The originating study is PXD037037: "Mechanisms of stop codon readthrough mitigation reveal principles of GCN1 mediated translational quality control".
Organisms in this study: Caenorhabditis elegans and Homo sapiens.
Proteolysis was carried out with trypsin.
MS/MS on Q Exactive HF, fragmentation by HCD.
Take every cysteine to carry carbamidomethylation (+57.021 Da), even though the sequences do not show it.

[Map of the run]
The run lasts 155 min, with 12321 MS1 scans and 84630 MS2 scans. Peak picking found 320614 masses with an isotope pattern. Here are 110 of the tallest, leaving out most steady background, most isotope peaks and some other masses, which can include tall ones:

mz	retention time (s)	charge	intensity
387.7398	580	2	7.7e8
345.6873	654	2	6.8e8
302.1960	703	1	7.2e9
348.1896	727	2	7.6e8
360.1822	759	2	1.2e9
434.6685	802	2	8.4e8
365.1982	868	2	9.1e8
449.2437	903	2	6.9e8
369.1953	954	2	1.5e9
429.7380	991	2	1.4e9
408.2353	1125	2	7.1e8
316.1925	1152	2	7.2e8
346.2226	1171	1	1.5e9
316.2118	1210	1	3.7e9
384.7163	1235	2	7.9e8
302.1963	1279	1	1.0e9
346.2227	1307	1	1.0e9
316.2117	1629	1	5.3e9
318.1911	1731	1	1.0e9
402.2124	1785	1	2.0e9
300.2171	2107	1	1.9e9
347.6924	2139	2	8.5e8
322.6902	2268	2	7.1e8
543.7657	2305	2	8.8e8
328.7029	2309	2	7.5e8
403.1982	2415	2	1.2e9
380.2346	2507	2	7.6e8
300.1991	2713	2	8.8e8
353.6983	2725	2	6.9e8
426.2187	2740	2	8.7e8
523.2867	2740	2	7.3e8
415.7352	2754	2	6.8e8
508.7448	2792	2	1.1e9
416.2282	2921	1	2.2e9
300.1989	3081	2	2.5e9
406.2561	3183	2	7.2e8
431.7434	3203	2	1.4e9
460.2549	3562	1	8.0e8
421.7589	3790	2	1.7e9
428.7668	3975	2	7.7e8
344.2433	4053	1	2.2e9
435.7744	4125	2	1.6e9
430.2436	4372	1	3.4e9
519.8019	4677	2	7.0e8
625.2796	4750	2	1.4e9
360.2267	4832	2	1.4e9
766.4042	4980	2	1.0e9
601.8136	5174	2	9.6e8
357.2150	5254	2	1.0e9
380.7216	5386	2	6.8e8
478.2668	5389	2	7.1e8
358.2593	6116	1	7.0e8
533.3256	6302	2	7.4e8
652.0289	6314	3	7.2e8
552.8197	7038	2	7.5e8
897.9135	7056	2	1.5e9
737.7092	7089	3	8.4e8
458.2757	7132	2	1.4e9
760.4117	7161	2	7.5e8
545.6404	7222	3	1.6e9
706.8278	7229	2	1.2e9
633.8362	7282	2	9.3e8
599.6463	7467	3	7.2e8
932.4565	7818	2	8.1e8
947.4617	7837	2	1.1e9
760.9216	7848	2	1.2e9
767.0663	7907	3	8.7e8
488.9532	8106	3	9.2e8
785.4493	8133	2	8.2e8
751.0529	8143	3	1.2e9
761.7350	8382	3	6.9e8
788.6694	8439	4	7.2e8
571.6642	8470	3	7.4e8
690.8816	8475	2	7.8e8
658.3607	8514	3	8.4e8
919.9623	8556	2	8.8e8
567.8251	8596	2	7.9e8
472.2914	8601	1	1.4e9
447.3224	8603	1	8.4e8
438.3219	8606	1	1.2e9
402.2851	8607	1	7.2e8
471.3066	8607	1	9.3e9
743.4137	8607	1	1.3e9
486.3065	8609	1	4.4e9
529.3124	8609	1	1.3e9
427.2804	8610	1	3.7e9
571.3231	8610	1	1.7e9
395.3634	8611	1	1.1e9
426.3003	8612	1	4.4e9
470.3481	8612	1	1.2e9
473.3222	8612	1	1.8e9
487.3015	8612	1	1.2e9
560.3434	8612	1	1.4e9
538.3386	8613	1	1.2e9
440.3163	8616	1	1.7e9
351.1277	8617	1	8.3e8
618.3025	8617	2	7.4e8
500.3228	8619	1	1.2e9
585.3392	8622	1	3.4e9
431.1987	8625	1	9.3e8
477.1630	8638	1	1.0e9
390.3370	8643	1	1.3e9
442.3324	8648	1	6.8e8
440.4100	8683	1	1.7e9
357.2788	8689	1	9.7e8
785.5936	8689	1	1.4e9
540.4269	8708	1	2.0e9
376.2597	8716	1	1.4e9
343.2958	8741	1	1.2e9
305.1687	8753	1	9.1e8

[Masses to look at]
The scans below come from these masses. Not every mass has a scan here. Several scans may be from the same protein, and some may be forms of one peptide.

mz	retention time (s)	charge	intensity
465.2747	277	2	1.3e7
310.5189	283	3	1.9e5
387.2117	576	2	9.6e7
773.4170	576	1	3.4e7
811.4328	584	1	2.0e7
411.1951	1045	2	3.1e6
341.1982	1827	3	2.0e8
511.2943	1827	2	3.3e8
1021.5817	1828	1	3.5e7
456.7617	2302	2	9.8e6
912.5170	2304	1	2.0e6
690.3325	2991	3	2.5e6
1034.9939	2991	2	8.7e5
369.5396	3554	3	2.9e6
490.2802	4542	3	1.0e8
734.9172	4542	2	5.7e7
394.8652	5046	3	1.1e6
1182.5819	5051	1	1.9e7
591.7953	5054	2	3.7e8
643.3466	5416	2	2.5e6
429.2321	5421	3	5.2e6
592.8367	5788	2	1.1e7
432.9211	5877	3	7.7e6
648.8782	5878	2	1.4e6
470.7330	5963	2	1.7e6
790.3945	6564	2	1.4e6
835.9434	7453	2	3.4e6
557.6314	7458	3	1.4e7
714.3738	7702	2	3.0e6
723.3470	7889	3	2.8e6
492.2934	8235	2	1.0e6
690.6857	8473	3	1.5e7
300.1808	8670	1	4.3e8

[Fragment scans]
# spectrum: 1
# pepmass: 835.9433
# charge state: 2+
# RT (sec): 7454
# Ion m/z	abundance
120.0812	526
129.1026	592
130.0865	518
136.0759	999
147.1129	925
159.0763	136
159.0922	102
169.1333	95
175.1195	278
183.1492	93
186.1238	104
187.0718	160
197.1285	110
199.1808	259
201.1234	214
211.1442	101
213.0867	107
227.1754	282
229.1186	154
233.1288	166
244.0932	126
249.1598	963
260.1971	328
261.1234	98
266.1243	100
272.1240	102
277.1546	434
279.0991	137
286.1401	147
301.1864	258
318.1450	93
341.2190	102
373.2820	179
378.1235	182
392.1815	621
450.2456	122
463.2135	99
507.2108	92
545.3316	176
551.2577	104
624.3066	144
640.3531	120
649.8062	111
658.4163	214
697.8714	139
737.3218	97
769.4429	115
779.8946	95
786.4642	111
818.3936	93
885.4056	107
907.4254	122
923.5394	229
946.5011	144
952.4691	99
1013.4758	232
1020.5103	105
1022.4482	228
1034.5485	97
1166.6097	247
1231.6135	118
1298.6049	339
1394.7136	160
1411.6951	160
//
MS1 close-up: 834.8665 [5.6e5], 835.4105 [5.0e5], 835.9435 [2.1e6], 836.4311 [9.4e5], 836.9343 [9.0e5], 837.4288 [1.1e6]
Possible peptides:
1) LYDLDQHQLGDLIK: firm, 99%
Peak identities: 129.1026 -> y1-H2O, 130.0865 -> y1-NH3, 136.0759 -> Y immonium, 147.1129 -> y1, 199.1808 -> LI-CO internal, 201.1234 -> DL-CO internal, 227.1754 -> LI internal, 229.1186 -> DL internal, 244.0932 -> DQ internal, 249.1598 -> a2, 260.1971 -> y2, 266.1243 -> QH internal, 277.1546 -> b2, 279.0991 -> YD internal, 286.1401 -> LGD internal, 373.2820 -> y3, 392.1815 -> b3, 507.2108 -> YDLD internal, 545.3316 -> y5, 640.3531 -> y11 2+, 649.8062 -> b11 2+, 658.4163 -> y6, 697.8714 -> y12 2+, 769.4429 -> y7-NH3, 786.4642 -> y7, 885.4056 -> b7, 923.5394 -> y8, 1013.4758 -> b8, 1034.5485 -> y9-NH3, 1166.6097 -> y10, 1298.6049 -> b11, 1394.7136 -> y12, 1411.6951 -> b12

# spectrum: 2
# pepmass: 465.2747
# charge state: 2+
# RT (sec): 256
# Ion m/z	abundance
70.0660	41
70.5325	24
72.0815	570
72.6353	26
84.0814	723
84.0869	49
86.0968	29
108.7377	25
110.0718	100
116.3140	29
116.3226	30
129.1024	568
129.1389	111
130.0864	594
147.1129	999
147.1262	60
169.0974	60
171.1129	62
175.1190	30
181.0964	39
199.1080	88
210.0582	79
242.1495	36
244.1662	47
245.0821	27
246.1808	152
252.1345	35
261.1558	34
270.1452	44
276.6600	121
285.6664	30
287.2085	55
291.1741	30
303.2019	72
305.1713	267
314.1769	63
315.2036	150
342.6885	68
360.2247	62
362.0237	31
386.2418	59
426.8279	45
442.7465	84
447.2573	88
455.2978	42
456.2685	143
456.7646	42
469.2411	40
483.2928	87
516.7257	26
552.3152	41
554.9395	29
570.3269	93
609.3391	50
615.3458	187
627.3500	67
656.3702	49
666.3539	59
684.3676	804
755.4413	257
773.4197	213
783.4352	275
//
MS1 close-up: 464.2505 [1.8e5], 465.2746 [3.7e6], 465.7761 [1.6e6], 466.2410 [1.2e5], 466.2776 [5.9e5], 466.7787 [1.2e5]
Possible peptides:
1) [Dimethyl]-KSAPASGGVK: good, 90%
Peak identities: 70.0660 -> P immonium, 72.0815 -> V immonium, 84.0814 -> K-NH3 immonium, 129.1024 -> y1-H2O, 129.1389 -> a1, 130.0864 -> y1-NH3, 147.1129 -> y1, 169.0974 -> AP internal, 242.1495 -> b5 2+, 244.1662 -> b2, 246.1808 -> y2, 276.6600 -> b6-H2O 2+, 285.6664 -> b6 2+, 287.2085 -> a3, 303.2019 -> y3, 305.1713 -> b7-H2O 2+, 314.1769 -> b7 2+, 315.2036 -> b3, 342.6885 -> b8 2+, 360.2247 -> y4, 447.2573 -> y5, 455.2978 -> a5, 456.2685 -> precursor-H2O 2+, 456.7646 -> precursor-NH3 2+, 469.2411 -> PASGGV internal, 483.2928 -> b5, 552.3152 -> b6-H2O, 570.3269 -> b6, 609.3391 -> b7-H2O, 615.3458 -> y7, 627.3500 -> b7, 656.3702 -> a8, 666.3539 -> b8-H2O, 684.3676 -> b8, 755.4413 -> a9, 773.4197 -> y9, 783.4352 -> b9

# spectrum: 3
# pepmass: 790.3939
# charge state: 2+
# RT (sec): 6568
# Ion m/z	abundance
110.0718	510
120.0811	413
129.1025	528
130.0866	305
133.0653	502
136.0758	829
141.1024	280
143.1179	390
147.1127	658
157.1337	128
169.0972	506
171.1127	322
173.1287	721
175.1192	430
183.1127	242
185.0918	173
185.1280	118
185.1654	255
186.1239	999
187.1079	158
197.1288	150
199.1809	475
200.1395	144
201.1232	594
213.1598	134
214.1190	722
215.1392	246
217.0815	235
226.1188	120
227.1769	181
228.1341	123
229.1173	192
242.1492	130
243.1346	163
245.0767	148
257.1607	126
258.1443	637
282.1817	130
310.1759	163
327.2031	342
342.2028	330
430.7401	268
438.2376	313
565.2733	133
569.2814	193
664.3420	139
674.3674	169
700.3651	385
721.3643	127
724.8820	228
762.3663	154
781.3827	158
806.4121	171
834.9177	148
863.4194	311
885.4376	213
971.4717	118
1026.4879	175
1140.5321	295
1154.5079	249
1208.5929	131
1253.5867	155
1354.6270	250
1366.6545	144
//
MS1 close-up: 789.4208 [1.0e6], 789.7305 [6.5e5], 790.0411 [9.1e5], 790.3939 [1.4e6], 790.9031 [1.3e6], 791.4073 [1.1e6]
Possible peptides:
1) NVLVDNNELMGAYK: firm, 99%
Peak identities: 129.1025 -> y1-H2O, 130.0866 -> y1-NH3, 136.0758 -> Y immonium, 147.1127 -> y1, 186.1239 -> a2, 214.1190 -> b2, 310.1759 -> y2, 327.2031 -> b3, 438.2376 -> y4, 569.2814 -> y5, 781.3827 -> precursor-H2O 2+, 1154.5079 -> y10, 1253.5867 -> y11, 1366.6545 -> y12

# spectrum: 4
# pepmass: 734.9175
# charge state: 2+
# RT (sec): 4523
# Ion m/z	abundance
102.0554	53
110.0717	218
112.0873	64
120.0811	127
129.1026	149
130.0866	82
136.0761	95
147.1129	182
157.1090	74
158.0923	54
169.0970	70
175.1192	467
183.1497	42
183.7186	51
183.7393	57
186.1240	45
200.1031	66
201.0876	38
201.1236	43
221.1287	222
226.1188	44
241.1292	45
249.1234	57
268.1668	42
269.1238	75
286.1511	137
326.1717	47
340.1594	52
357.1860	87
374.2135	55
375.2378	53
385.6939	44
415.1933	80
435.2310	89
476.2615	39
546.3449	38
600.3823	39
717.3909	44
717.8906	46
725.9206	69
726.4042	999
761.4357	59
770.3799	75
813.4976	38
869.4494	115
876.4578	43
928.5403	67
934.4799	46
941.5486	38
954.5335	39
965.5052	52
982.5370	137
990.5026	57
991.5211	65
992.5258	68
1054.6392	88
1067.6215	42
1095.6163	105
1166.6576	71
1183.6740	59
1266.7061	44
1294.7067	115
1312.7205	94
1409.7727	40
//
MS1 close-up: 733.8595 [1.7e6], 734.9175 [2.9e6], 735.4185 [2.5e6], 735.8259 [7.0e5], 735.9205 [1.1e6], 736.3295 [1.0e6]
Possible peptides:
1) REELQNVIIAQR: firm, 99%
Peak identities: 102.0554 -> E immonium, 112.0873 -> R-NH3 immonium, 157.1090 -> y1-H2O, 158.0923 -> y1-NH3, 175.1192 -> y1, 200.1031 -> AQ internal, 269.1238 -> b2-NH3, 286.1511 -> b2, 357.1860 -> y3-NH3, 374.2135 -> y3, 385.6939 -> b6 2+, 415.1933 -> b3, 435.2310 -> b7 2+, 600.3823 -> y5, 726.4042 -> precursor-NH3 2+, 770.3799 -> b6, 813.4976 -> y7, 869.4494 -> b7, 941.5486 -> y8, 954.5335 -> a8, 965.5052 -> b8-NH3, 982.5370 -> b8, 1054.6392 -> y9, 1067.6215 -> a9, 1095.6163 -> b9, 1166.6576 -> b10, 1183.6740 -> y10, 1294.7067 -> b11, 1312.7205 -> y11

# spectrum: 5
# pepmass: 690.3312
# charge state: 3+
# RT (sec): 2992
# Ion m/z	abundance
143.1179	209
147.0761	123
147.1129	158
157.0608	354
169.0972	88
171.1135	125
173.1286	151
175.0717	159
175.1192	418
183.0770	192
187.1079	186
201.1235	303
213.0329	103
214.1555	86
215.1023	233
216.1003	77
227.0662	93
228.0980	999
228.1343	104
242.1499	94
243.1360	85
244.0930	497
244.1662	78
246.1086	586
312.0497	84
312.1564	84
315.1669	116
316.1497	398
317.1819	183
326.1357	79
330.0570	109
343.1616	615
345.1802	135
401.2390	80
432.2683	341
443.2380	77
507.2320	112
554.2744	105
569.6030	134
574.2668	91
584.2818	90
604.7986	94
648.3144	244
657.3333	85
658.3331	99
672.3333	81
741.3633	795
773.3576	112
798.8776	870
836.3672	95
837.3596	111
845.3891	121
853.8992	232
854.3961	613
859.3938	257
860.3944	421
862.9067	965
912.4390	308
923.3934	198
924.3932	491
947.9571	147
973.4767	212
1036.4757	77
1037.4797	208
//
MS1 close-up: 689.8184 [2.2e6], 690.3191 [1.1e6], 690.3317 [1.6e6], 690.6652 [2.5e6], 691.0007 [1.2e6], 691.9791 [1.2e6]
Possible peptides:
1) SSAVQDVSSTSSGESIDTRR: firm, 99%
Peak identities: 143.1179 -> AV-CO internal, 147.0761 -> a2, 157.0608 -> b2-H2O, 169.0972 -> VS-H2O internal, 171.1135 -> AV internal, 173.1286 -> SI-CO internal, 175.0717 -> b2, 175.1192 -> y1, 187.1079 -> VS internal, 201.1235 -> SI internal, 215.1023 -> DV internal, 216.1003 -> QD-CO internal, 228.0980 -> b3-H2O, 228.1343 -> VQ internal, 244.0930 -> QD internal, 246.1086 -> b3, 316.1497 -> SID internal, 317.1819 -> a4, 343.1616 -> VQD internal, 345.1802 -> b4, 432.2683 -> y3, 554.2744 -> y10 2+, 604.7986 -> y11 2+, 648.3144 -> y12 2+, 741.3633 -> y14 2+, 798.8776 -> y15 2+, 853.8992 -> y16-H2O 2+, 854.3961 -> y16-NH3 2+, 862.9067 -> y16 2+, 912.4390 -> y17 2+, 947.9571 -> y18 2+

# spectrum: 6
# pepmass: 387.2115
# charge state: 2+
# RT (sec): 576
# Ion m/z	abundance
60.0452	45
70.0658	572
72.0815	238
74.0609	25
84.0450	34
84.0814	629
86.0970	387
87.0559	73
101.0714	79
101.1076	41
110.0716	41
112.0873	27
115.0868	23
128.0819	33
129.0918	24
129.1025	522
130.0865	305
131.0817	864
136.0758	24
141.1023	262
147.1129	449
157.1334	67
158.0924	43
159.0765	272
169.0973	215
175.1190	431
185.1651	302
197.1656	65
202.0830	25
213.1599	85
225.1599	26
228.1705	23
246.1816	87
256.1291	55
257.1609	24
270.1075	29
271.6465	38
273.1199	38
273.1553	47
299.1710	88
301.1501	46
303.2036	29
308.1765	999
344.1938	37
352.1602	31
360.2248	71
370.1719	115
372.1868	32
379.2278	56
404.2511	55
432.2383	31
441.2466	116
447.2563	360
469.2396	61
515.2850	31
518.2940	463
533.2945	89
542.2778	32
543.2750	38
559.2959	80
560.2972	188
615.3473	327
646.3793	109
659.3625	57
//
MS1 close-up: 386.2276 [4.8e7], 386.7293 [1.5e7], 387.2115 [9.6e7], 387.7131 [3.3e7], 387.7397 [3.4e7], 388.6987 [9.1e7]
Against scan 2, the neutral mass is about 156.13 Da lighter. The peaks in common include scan 2's y1, y2, y3, y4, y5 and y7. Moved by the same mass: that scan's b3 to 159.0765 (b2 here).
Possible peptides:
1) SAPASGGVK: firm, 99%
Peak identities: 60.0452 -> a1, 70.0658 -> P immonium, 72.0815 -> V immonium, 84.0814 -> K-NH3 immonium, 101.1076 -> K immonium, 129.1025 -> y1-H2O, 130.0865 -> y1-NH3, 131.0817 -> a2, 141.1023 -> AP-CO internal, 147.1129 -> y1, 159.0765 -> b2, 169.0973 -> AP internal, 202.0830 -> SGG internal, 228.1705 -> y2-H2O, 246.1816 -> y2, 256.1291 -> b3, 273.1199 -> ASGG internal, 299.1710 -> y7-H2O 2+, 301.1501 -> SGGV internal, 303.2036 -> y3, 308.1765 -> y7 2+, 360.2248 -> y4, 370.1719 -> PASGG internal, 447.2563 -> y5, 469.2396 -> PASGGV internal, 518.2940 -> y6, 615.3473 -> y7

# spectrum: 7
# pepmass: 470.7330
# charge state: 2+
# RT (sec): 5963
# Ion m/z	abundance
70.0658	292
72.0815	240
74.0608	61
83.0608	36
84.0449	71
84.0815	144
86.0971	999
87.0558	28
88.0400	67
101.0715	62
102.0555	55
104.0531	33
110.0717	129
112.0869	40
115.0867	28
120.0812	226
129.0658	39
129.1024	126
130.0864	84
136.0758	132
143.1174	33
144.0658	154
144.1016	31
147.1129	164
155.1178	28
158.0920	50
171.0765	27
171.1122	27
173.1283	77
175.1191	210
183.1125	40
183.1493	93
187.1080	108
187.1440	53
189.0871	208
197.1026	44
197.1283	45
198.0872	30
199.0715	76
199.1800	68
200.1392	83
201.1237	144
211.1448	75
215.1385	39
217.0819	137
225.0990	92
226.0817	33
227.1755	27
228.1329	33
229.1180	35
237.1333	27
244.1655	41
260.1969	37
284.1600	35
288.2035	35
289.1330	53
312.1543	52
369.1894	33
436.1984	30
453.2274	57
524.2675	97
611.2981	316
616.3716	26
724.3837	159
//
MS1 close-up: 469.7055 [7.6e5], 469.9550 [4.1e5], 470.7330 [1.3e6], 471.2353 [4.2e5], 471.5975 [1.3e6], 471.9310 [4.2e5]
Possible peptides:
1) DTLSAFMR: firm, 98%
Peak identities: 74.0608 -> T immonium, 86.0971 -> L/I immonium, 88.0400 -> a1, 104.0531 -> M immonium, 112.0869 -> R-NH3 immonium, 120.0812 -> F immonium, 158.0920 -> y1-NH3, 173.1283 -> LS-CO internal, 175.1191 -> y1, 183.1125 -> LS-H2O internal, 187.1440 -> TL-CO internal, 189.0871 -> a2, 197.1283 -> TL-H2O internal, 199.0715 -> b2-H2O, 201.1237 -> LS internal, 215.1385 -> TL internal, 217.0819 -> b2, 289.1330 -> y2-NH3, 312.1543 -> b3-H2O, 436.1984 -> y3-NH3, 453.2274 -> y3, 524.2675 -> y4, 611.2981 -> y5, 724.3837 -> y6

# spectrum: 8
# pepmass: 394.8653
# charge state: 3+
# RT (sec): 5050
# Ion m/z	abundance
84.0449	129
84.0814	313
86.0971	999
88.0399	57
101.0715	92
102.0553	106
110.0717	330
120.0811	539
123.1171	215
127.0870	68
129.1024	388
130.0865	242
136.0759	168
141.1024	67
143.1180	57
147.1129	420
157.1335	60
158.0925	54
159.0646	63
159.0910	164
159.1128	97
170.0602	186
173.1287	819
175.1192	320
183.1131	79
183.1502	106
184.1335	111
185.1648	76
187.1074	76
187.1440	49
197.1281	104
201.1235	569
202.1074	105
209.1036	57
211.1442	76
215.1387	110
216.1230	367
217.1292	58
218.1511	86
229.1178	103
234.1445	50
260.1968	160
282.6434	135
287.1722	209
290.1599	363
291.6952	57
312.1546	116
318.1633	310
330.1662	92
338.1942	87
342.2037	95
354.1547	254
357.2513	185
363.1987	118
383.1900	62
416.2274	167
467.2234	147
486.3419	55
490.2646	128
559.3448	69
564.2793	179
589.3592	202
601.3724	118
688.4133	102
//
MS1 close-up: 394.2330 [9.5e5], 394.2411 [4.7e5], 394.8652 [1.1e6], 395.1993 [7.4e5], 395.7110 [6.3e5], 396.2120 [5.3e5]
Possible peptides:
1) EITGFAPYER: good, 90%
Peak identities: 84.0449 -> E-H2O immonium, 86.0971 -> L/I immonium, 102.0553 -> a1, 120.0811 -> F immonium, 136.0759 -> Y immonium, 158.0925 -> y1-NH3, 175.1192 -> y1, 215.1387 -> a2, 282.6434 -> y4 2+, 318.1633 -> y5 2+, 383.1900 -> b4-H2O, 467.2234 -> y3, 564.2793 -> y4

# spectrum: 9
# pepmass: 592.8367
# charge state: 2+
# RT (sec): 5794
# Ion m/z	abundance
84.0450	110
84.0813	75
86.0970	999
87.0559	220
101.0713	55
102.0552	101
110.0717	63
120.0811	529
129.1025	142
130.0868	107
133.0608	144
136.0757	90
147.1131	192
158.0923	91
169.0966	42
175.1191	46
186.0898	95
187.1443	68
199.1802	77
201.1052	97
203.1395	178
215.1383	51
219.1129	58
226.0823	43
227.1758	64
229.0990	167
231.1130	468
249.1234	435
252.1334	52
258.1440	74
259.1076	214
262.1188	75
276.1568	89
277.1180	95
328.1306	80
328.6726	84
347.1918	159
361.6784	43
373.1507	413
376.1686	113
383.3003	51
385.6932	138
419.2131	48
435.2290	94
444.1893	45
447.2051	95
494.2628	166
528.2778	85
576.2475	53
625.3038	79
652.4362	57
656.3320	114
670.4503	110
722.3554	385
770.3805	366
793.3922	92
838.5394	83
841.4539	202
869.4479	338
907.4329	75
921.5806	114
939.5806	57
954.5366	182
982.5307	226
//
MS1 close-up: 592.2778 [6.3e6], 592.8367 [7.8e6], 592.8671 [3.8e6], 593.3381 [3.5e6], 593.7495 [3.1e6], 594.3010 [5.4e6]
Compared with scan 4, the neutral mass is about 284.16 Da lighter. The peaks in common include that scan's b6, b6 2+, b7, b7 2+ and b8.
Possible peptides:
1) REELQNVIIA: good, 95%
Peak identities: 84.0450 -> E-H2O immonium, 86.0970 -> L/I immonium, 87.0559 -> N immonium, 101.0713 -> Q immonium, 102.0552 -> E immonium, 203.1395 -> y2, 328.6726 -> b5 2+, 385.6932 -> b6 2+, 435.2290 -> b7 2+, 528.2778 -> b4, 656.3320 -> b5, 770.3805 -> b6, 841.4539 -> a7, 869.4479 -> b7, 954.5366 -> a8, 982.5307 -> b8

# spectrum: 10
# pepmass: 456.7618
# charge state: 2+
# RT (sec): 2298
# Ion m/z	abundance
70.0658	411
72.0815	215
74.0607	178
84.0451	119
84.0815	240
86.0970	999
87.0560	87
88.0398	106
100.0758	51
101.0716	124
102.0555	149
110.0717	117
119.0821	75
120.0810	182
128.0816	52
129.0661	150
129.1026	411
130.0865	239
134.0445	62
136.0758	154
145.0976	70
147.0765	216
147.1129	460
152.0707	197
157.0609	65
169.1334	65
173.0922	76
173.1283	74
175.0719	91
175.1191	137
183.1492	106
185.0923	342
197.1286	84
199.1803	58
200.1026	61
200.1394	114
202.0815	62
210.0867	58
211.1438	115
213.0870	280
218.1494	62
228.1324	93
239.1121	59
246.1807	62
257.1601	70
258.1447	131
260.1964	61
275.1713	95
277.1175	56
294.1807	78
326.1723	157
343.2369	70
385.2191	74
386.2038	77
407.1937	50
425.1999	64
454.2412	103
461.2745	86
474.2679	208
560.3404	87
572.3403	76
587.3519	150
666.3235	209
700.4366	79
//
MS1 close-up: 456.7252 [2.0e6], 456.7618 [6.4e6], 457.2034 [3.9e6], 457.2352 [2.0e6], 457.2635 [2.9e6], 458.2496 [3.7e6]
Possible peptides:
1) DPLIAQQK: firm, 99%
Peak identities: 70.0658 -> P immonium, 84.0451 -> Q-NH3 immonium, 84.0815 -> K-NH3 immonium, 86.0970 -> L/I immonium, 88.0398 -> a1, 101.0716 -> Q immonium, 129.1026 -> y1-H2O, 130.0865 -> y1-NH3, 147.1129 -> y1, 183.1492 -> PL-CO internal, 185.0923 -> a2, 200.1026 -> AQ internal, 211.1438 -> PL internal, 213.0870 -> b2, 257.1601 -> y2-H2O, 258.1447 -> y2-NH3, 275.1713 -> y2, 294.1807 -> y5 2+, 326.1723 -> b3, 385.2191 -> y3-H2O, 386.2038 -> y3-NH3, 474.2679 -> y4, 587.3519 -> y5, 700.4366 -> y6

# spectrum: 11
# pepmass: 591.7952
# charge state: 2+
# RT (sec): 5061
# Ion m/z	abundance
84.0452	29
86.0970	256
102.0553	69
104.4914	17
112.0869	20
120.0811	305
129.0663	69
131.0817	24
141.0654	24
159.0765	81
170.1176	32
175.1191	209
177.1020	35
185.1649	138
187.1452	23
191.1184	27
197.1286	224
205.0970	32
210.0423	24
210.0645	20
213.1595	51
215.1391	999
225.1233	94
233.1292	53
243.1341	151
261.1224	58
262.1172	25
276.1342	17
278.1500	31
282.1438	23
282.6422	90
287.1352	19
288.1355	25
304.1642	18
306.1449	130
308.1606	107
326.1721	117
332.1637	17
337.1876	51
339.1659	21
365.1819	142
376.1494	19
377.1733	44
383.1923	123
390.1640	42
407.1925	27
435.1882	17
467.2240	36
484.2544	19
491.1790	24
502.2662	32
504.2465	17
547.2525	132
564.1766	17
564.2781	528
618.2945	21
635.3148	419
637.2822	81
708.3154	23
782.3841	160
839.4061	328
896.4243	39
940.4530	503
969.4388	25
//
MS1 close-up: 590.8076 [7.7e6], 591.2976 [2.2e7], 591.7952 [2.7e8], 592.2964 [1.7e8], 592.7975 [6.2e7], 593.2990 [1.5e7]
The same neutral mass as scan 8, in a different charge state and at about the same time. The peaks in common include scan 8's y1, y3 and y4.
Possible peptides:
1) EITGFAPYER: firm, 99%
Peak identities: 84.0452 -> E-H2O immonium, 86.0970 -> L/I immonium, 102.0553 -> a1, 112.0869 -> R-NH3 immonium, 120.0811 -> F immonium, 131.0817 -> TG-CO internal, 141.0654 -> TG-H2O internal, 159.0765 -> TG internal, 175.1191 -> y1, 177.1020 -> GF-CO internal, 205.0970 -> GF internal, 215.1391 -> a2, 225.1233 -> b2-H2O, 233.1292 -> PY-CO internal, 243.1341 -> b2, 261.1224 -> PY internal, 276.1342 -> GFA internal, 287.1352 -> y2-NH3, 288.1355 -> TGF-H2O internal, 304.1642 -> y2, 306.1449 -> TGF internal, 326.1721 -> b3-H2O, 332.1637 -> APY internal, 383.1923 -> b4-H2O, 390.1640 -> PYE internal, 467.2240 -> y3, 547.2525 -> y4-NH3, 564.2781 -> y4, 618.2945 -> y5-NH3, 635.3148 -> y5, 782.3841 -> y6, 839.4061 -> y7, 940.4530 -> y8

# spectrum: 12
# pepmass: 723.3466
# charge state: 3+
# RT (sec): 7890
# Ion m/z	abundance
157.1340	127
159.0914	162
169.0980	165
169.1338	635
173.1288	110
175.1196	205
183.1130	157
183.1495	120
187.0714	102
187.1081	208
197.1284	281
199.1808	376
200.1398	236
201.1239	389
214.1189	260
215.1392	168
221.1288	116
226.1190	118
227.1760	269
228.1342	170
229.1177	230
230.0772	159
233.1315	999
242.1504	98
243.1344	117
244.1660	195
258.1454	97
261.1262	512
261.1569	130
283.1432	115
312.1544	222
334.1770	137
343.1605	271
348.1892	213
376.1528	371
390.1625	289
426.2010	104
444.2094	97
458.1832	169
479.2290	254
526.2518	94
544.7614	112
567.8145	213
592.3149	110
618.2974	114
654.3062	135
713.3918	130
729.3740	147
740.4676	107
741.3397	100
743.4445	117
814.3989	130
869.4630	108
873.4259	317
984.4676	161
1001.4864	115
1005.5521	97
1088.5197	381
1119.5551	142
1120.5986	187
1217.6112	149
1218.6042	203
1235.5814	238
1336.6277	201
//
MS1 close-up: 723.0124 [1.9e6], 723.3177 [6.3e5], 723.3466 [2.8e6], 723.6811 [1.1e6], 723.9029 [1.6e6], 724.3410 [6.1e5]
Possible peptides:
1) M[Oxidation]LDLNDLTFSQGSHLMSNK isolated at M+1: firm, 99%
Peak identities: 197.1284 -> b2-CH4SO, 233.1315 -> a2, 261.1262 -> b2, 261.1569 -> y2, 312.1544 -> b3-CH4SO, 343.1605 -> DLN internal, 348.1892 -> y3, 376.1528 -> b3, 444.2094 -> NDLT internal, 479.2290 -> y4, 544.7614 -> y10 2+, 592.3149 -> y5, 618.2974 -> y11 2+, 654.3062 -> b6-CH4SO, 729.3740 -> y6, 873.4259 -> y8, 984.4676 -> y9-NH3, 1001.4864 -> y9, 1088.5197 -> y10, 1235.5814 -> y11, 1336.6277 -> y12

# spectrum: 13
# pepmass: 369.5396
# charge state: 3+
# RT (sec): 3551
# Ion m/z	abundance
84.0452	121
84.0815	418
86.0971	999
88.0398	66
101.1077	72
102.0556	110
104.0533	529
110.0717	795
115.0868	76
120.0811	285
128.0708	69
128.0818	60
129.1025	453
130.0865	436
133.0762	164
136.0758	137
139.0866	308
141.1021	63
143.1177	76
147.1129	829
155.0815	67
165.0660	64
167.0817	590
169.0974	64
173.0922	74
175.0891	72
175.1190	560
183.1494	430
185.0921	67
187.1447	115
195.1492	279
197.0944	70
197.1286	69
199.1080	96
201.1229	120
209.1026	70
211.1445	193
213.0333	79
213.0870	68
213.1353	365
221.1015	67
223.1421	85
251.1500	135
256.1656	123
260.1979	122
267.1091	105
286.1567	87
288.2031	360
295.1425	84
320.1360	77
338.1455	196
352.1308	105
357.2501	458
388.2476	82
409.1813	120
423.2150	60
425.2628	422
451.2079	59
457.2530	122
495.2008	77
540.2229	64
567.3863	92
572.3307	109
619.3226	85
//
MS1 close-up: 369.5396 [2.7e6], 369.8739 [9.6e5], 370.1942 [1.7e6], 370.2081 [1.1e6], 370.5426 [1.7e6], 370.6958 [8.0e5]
Possible peptides:
1) MAEHAPIPIK: firm, 99%
Peak identities: 84.0452 -> E-H2O immonium, 84.0815 -> K-NH3 immonium, 86.0971 -> L/I immonium, 101.1077 -> K immonium, 102.0556 -> E immonium, 104.0533 -> M immonium, 110.0717 -> H immonium, 129.1025 -> y1-H2O, 130.0865 -> y1-NH3, 147.1129 -> y1, 175.0891 -> a2, 260.1979 -> y2, 320.1360 -> AEH-H2O internal, 338.1455 -> AEH internal, 357.2501 -> y3, 388.2476 -> y7 2+, 409.1813 -> AEHA internal, 540.2229 -> b5, 567.3863 -> y5

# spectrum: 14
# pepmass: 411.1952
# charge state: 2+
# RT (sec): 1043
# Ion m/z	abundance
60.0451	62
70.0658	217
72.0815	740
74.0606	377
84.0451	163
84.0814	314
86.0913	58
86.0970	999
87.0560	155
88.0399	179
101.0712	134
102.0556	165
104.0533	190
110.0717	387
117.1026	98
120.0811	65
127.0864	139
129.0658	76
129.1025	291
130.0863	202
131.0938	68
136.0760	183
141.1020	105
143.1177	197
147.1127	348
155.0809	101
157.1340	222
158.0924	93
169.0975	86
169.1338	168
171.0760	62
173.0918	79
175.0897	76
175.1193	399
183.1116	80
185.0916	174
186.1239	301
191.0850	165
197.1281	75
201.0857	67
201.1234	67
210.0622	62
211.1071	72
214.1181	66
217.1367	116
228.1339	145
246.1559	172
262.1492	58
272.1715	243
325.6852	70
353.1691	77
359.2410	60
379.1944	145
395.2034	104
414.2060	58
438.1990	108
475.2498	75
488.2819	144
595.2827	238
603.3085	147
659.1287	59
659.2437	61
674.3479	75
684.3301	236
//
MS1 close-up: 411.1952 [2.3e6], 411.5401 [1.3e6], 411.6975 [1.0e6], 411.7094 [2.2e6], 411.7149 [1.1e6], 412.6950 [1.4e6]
Possible peptides:
1) M[Oxidation]ADELAR: tentative, 60%
2) M[Oxidation]ADEIAR: speculative, 35%
The I/L forms fit the peaks equally well.
Peak identities (best match): 84.0451 -> E-H2O immonium, 86.0970 -> L/I immonium, 88.0399 -> D immonium, 102.0556 -> E immonium, 104.0533 -> M immonium, 155.0809 -> b2-CH4SO, 158.0924 -> y1-NH3, 175.1193 -> y1, 191.0850 -> a2, 246.1559 -> y2, 359.2410 -> y3, 379.1944 -> precursor-CH4SO 2+, 488.2819 -> y4, 603.3085 -> y5, 674.3479 -> y6

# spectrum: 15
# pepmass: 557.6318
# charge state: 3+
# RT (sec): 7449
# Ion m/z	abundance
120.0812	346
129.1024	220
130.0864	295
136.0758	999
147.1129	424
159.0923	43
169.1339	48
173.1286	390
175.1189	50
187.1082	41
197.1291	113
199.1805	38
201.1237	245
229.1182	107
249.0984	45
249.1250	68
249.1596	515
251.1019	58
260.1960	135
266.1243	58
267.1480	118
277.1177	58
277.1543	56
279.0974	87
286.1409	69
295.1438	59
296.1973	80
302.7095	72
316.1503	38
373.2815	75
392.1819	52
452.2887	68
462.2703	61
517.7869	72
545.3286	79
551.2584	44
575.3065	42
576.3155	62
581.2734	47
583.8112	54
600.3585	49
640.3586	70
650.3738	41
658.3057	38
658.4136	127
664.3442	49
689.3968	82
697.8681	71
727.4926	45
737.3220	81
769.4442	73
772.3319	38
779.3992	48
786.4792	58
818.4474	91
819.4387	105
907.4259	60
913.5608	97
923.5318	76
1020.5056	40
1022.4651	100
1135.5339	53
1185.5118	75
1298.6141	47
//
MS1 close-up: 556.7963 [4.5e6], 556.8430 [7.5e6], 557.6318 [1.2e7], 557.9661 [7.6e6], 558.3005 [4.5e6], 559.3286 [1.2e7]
Same neutral mass as scan 1, in a different charge state and at about the same time. Recurring here: scan 1's y2, y3, y5, y6, y7, y8, y11 2+ and y12 2+.
Possible peptides:
1) LYDLDQHQLGDLIK: firm, 99%
Peak identities: 129.1024 -> y1-H2O, 130.0864 -> y1-NH3, 136.0758 -> Y immonium, 147.1129 -> y1, 201.1237 -> DL-CO internal, 229.1182 -> DL internal, 249.1596 -> a2, 251.1019 -> YD-CO internal, 260.1960 -> y2, 266.1243 -> QH internal, 277.1543 -> b2, 279.0974 -> YD internal, 286.1409 -> LGD internal, 373.2815 -> y3, 392.1819 -> b3, 462.2703 -> y8 2+, 517.7869 -> y9-NH3 2+, 545.3286 -> y5, 575.3065 -> y10-NH3 2+, 583.8112 -> y10 2+, 640.3586 -> y11 2+, 658.4136 -> y6, 697.8681 -> y12 2+, 769.4442 -> y7-NH3, 779.3992 -> y13 2+, 786.4792 -> y7, 923.5318 -> y8, 1298.6141 -> b11

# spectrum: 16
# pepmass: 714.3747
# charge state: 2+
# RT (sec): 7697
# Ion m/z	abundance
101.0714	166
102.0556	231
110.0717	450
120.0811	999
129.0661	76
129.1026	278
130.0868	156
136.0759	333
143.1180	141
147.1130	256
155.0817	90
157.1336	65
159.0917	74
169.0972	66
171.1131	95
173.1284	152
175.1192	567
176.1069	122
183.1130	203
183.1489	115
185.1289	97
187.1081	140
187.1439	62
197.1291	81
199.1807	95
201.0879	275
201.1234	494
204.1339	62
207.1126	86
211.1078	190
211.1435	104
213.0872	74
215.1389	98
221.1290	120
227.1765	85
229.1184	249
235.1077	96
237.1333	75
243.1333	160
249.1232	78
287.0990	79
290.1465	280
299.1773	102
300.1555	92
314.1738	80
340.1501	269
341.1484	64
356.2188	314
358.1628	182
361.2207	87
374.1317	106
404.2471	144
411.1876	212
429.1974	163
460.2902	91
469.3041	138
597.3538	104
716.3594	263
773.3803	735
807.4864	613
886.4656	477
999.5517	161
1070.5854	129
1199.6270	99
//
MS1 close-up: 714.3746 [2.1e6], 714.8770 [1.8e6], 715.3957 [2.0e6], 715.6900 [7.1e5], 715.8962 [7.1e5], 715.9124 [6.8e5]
Possible peptides:
1) EVEALLGPLTDDR: firm, 99%
Peak identities: 102.0556 -> a1, 175.1192 -> y1, 201.1234 -> a2, 211.1078 -> b2-H2O, 229.1184 -> b2, 290.1465 -> y2, 300.1555 -> VEA internal, 314.1738 -> EAL internal, 340.1501 -> b3-H2O, 358.1628 -> b3, 411.1876 -> b4-H2O, 429.1974 -> b4, 716.3594 -> y6, 773.3803 -> y7, 886.4656 -> y8, 999.5517 -> y9, 1070.5854 -> y10, 1199.6270 -> y11

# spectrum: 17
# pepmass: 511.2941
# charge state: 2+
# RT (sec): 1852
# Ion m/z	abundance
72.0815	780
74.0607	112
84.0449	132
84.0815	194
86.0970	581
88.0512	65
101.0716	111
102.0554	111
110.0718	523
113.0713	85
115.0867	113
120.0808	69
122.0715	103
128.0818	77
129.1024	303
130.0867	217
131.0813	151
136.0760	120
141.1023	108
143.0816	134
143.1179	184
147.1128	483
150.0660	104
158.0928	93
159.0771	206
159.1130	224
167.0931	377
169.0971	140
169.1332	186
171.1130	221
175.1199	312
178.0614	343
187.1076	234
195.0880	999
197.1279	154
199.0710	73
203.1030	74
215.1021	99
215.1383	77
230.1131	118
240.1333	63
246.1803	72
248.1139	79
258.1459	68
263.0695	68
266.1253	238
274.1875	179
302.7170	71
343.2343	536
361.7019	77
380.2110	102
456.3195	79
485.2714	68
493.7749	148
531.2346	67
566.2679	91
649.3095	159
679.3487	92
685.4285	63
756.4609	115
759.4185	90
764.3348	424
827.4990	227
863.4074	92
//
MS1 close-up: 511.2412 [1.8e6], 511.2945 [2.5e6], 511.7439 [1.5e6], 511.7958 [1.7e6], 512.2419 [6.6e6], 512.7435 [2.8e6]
Possible peptides:
1) GHAATQLPVK: firm, 99%
Peak identities: 72.0815 -> V immonium, 74.0607 -> T immonium, 84.0449 -> Q-NH3 immonium, 84.0815 -> K-NH3 immonium, 86.0970 -> L/I immonium, 101.0716 -> Q immonium, 110.0718 -> H immonium, 115.0867 -> AA-CO internal, 129.1024 -> y1-H2O, 130.0867 -> y1-NH3, 143.0816 -> AA internal, 147.1128 -> y1, 167.0931 -> a2, 169.1332 -> PV-CO internal, 195.0880 -> b2, 197.1279 -> PV internal, 230.1131 -> TQ internal, 246.1803 -> y2, 248.1139 -> b3-H2O, 266.1253 -> b3, 343.2343 -> y3, 456.3195 -> y4, 566.2679 -> b6, 679.3487 -> b7, 685.4285 -> y6, 756.4609 -> y7, 827.4990 -> y8

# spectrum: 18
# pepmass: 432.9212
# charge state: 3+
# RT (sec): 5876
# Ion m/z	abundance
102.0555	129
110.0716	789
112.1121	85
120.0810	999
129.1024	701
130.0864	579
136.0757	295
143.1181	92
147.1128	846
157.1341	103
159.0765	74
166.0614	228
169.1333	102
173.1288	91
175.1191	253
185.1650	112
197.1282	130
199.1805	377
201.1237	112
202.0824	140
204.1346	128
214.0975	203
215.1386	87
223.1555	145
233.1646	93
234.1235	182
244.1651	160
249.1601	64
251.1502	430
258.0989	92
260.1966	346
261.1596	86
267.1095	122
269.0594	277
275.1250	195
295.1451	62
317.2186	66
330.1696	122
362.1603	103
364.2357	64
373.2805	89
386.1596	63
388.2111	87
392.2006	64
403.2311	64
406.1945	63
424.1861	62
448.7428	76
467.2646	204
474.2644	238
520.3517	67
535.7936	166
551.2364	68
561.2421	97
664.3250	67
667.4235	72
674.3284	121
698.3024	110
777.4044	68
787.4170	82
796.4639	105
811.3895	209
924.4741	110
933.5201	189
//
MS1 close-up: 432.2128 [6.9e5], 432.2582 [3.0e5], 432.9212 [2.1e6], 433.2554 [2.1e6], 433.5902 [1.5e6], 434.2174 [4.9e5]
Possible peptides:
1) ILHHEFFLLK: firm, 99%
Peak identities: 102.0555 -> E immonium, 110.0716 -> H immonium, 120.0810 -> F immonium, 129.1024 -> y1-H2O, 130.0864 -> y1-NH3, 147.1128 -> y1, 199.1805 -> a2, 233.1646 -> FL-CO internal, 251.1502 -> b4 2+, 260.1966 -> y2, 261.1596 -> FL internal, 267.1095 -> HE internal, 275.1250 -> HH internal, 295.1451 -> FF internal, 364.2357 -> b3, 373.2805 -> y3, 388.2111 -> LHH internal, 424.1861 -> EFF internal, 467.2646 -> y7 2+, 520.3517 -> y4, 535.7936 -> y8 2+, 551.2364 -> HHEF internal, 667.4235 -> y5, 777.4044 -> b6, 796.4639 -> y6, 924.4741 -> b7, 933.5201 -> y7

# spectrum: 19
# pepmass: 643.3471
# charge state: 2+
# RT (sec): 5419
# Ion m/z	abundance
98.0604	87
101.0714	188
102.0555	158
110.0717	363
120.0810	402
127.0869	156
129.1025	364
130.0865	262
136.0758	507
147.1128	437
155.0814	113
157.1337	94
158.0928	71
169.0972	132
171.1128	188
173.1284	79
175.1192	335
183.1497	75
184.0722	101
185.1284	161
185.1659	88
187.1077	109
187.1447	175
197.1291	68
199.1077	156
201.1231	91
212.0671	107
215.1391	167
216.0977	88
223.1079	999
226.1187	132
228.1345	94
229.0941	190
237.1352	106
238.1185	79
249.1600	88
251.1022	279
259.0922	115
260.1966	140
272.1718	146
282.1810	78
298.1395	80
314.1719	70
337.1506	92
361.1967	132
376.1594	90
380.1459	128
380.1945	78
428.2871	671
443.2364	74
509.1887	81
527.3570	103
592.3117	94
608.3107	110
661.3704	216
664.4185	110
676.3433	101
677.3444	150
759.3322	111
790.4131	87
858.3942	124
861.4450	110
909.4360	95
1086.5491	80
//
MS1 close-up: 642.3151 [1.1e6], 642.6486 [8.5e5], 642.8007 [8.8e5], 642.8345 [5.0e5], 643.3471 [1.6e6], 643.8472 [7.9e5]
Possible peptides:
1) SYEEIHVPALK: firm, 99%
Peak identities: 102.0555 -> E immonium, 110.0717 -> H immonium, 129.1025 -> y1-H2O, 130.0865 -> y1-NH3, 136.0758 -> Y immonium, 147.1128 -> y1, 157.1337 -> AL-CO internal, 169.0972 -> PA internal, 185.1284 -> AL internal, 197.1291 -> VP internal, 223.1079 -> a2, 237.1352 -> HV internal, 251.1022 -> b2, 259.0922 -> EE internal, 260.1966 -> y2, 282.1810 -> PAL internal, 380.1459 -> b3, 380.1945 -> EIH internal, 428.2871 -> y4, 509.1887 -> b4, 527.3570 -> y5, 664.4185 -> y6, 759.3322 -> b6, 858.3942 -> b7

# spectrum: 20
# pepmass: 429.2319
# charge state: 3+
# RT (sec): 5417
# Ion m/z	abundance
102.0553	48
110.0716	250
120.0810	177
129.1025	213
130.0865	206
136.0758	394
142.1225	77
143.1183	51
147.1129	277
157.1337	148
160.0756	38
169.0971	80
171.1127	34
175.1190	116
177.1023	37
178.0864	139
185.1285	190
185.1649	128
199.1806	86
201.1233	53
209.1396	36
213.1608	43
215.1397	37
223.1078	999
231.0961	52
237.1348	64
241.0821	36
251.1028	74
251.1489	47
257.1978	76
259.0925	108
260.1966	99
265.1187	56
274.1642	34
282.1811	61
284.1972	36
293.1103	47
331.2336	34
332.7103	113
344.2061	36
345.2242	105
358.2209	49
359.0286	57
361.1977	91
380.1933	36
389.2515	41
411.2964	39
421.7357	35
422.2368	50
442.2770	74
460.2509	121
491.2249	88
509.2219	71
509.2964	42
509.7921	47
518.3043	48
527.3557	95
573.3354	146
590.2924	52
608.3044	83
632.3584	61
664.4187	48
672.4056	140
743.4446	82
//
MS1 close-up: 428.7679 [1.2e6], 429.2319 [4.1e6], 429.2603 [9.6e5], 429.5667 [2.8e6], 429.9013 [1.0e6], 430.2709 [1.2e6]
The same neutral mass as scan 19, at another charge and at about the same time. The peaks in common include scan 19's b2, y1, y2, y5 and y6.
Possible peptides:
1) SYEEIHVPALK: firm, 99%
Peak identities: 102.0553 -> E immonium, 110.0716 -> H immonium, 129.1025 -> y1-H2O, 130.0865 -> y1-NH3, 136.0758 -> Y immonium, 147.1129 -> y1, 157.1337 -> AL-CO internal, 169.0971 -> PA internal, 185.1285 -> AL internal, 209.1396 -> HV-CO internal, 223.1078 -> a2, 231.0961 -> EE-CO internal, 237.1348 -> HV internal, 241.0821 -> EE-H2O internal, 251.1028 -> b2, 251.1489 -> IH internal, 259.0925 -> EE internal, 260.1966 -> y2, 282.1811 -> PAL internal, 331.2336 -> y3, 332.7103 -> y6 2+, 380.1933 -> EIH internal, 389.2515 -> y7 2+, 509.2964 -> y9-H2O 2+, 527.3557 -> y5, 664.4187 -> y6

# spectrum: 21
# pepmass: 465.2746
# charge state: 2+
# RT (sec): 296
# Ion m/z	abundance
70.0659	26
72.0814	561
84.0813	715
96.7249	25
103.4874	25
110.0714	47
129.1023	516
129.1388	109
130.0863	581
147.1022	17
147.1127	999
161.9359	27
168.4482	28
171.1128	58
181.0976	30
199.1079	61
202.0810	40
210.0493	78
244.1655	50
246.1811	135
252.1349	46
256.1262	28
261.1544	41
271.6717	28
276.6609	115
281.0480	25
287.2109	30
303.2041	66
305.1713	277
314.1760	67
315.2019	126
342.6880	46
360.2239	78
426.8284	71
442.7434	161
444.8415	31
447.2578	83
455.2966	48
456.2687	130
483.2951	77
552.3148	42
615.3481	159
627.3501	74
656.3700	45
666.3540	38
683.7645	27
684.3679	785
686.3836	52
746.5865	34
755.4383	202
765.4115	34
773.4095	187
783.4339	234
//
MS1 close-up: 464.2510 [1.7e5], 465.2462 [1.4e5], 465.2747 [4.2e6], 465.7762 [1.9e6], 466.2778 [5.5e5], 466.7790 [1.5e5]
The same precursor as scan 2. Shared peaks include that scan's b9, y1, y2, y3, y4, y5, y7 and y9.
Possible peptides:
1) [Dimethyl]-KSAPASGGVK: good, 85%
Peak identities: 70.0659 -> P immonium, 72.0814 -> V immonium, 84.0813 -> K-NH3 immonium, 129.1023 -> y1-H2O, 129.1388 -> a1, 130.0863 -> y1-NH3, 147.1127 -> y1, 202.0810 -> SGG internal, 244.1655 -> b2, 246.1811 -> y2, 276.6609 -> b6-H2O 2+, 287.2109 -> a3, 303.2041 -> y3, 305.1713 -> b7-H2O 2+, 314.1760 -> b7 2+, 315.2019 -> b3, 342.6880 -> b8 2+, 360.2239 -> y4, 447.2578 -> y5, 455.2966 -> a5, 456.2687 -> precursor-H2O 2+, 483.2951 -> b5, 552.3148 -> b6-H2O, 615.3481 -> y7, 627.3501 -> b7, 656.3700 -> a8, 666.3540 -> b8-H2O, 684.3679 -> b8, 686.3836 -> y8, 755.4383 -> a9, 773.4095 -> y9, 783.4339 -> b9

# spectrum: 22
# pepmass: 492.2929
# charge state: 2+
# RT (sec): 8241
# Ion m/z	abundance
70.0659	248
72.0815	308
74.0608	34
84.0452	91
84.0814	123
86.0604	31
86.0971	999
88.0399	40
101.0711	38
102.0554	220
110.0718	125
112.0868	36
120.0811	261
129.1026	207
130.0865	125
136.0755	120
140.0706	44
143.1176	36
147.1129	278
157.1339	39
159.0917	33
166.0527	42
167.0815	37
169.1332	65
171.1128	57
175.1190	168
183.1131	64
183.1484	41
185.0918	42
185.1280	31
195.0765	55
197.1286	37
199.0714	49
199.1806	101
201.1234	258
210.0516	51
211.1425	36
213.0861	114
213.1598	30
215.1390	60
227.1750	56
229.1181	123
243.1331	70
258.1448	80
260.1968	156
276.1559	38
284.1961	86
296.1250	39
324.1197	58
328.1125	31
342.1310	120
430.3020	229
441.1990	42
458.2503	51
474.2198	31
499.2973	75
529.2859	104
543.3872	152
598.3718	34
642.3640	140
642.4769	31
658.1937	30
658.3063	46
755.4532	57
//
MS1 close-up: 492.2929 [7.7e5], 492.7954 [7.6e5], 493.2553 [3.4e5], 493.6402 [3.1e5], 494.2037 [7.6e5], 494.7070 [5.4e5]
Possible peptides:
1) [Gln->pyro-Glu]-QTEVIGILK: firm, 99%
Peak identities: 72.0815 -> V immonium, 74.0608 -> T immonium, 84.0452 -> a1, 84.0814 -> K-NH3 immonium, 86.0971 -> L/I immonium, 101.0711 -> Q immonium, 102.0554 -> E immonium, 129.1026 -> y1-H2O, 130.0865 -> y1-NH3, 143.1176 -> IG-CO internal, 147.1129 -> y1, 171.1128 -> IG internal, 185.0918 -> a2, 195.0765 -> b2-H2O, 199.1806 -> IL-CO internal, 201.1234 -> EV-CO internal, 213.0861 -> b2, 213.1598 -> VI internal, 227.1750 -> IL internal, 229.1181 -> EV internal, 260.1968 -> y2, 284.1961 -> IGI internal, 324.1197 -> b3-H2O, 342.1310 -> b3, 430.3020 -> y4, 441.1990 -> b4, 543.3872 -> y5

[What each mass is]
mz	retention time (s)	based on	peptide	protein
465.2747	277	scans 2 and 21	[Dimethyl]-KSAPASGGVK	his-2
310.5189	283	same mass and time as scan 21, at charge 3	[Dimethyl]-KSAPASGGVK	his-2
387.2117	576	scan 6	SAPASGGVK	his-2
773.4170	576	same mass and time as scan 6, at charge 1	SAPASGGVK	his-2
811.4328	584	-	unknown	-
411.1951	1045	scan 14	M[Oxidation]ADELAR (I or L uncertain)	snrp-200
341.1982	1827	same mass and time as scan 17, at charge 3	GHAATQLPVK	rpl-36
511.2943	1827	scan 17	GHAATQLPVK	rpl-36
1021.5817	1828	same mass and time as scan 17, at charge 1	GHAATQLPVK	rpl-36
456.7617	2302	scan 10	DPLIAQQK	snrp-200
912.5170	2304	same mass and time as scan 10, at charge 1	DPLIAQQK	snrp-200
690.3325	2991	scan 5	SSAVQDVSSTSSGESIDTRR	mrpl-4
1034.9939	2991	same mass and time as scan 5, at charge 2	SSAVQDVSSTSSGESIDTRR	mrpl-4
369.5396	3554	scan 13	MAEHAPIPIK	snrp-200
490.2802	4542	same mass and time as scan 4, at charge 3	REELQNVIIAQR	rpl-36
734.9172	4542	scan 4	REELQNVIIAQR	rpl-36
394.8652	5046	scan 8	EITGFAPYER	rpl-36
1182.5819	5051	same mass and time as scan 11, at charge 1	EITGFAPYER	rpl-36
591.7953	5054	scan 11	EITGFAPYER	rpl-36
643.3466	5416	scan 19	SYEEIHVPALK	snrp-200
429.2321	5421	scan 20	SYEEIHVPALK	snrp-200
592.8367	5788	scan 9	REELQNVIIA	rpl-36
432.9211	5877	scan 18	ILHHEFFLLK	snrp-200
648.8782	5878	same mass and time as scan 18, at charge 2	ILHHEFFLLK	snrp-200
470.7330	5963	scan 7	DTLSAFMR	snrp-200
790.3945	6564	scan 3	NVLVDNNELMGAYK	snrp-200
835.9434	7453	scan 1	LYDLDQHQLGDLIK	snrp-200
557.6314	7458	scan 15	LYDLDQHQLGDLIK	snrp-200
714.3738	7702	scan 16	EVEALLGPLTDDR	snrp-200
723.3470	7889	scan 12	M[Oxidation]LDLNDLTFSQGSHLMSNK isolated at M+1	snrp-200
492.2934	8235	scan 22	[Gln->pyro-Glu]-QTEVIGILK	snrp-200
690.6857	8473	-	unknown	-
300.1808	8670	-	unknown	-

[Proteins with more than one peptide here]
- Scans 1, 3, 7, 10, 12, 13, 14, 15, 16, 18, 19, 20 and 22: 11 peptides of U5 small nuclear ribonucleoprotein 200 kDa helicase (snrp-200, Q9U2G0). These scans cover residues 1-7, 85-98, 151-163, 275-291, 402-420, 435-445, 739-746, 1033-1042, 1146-1159 and 1226-1235 of its 2145 residues.
- Scans 2, 6 and 21: 2 peptides of Histone H3 (his-2, P08898). These scans cover residues 28-37 of its 136 residues.
- Scans 4, 8, 9, 11 and 17: 4 peptides of Large ribosomal subunit protein eL36 (rpl-36, P49181). These scans cover residues 16-25, 48-57 and 89-100 of its 104 residues.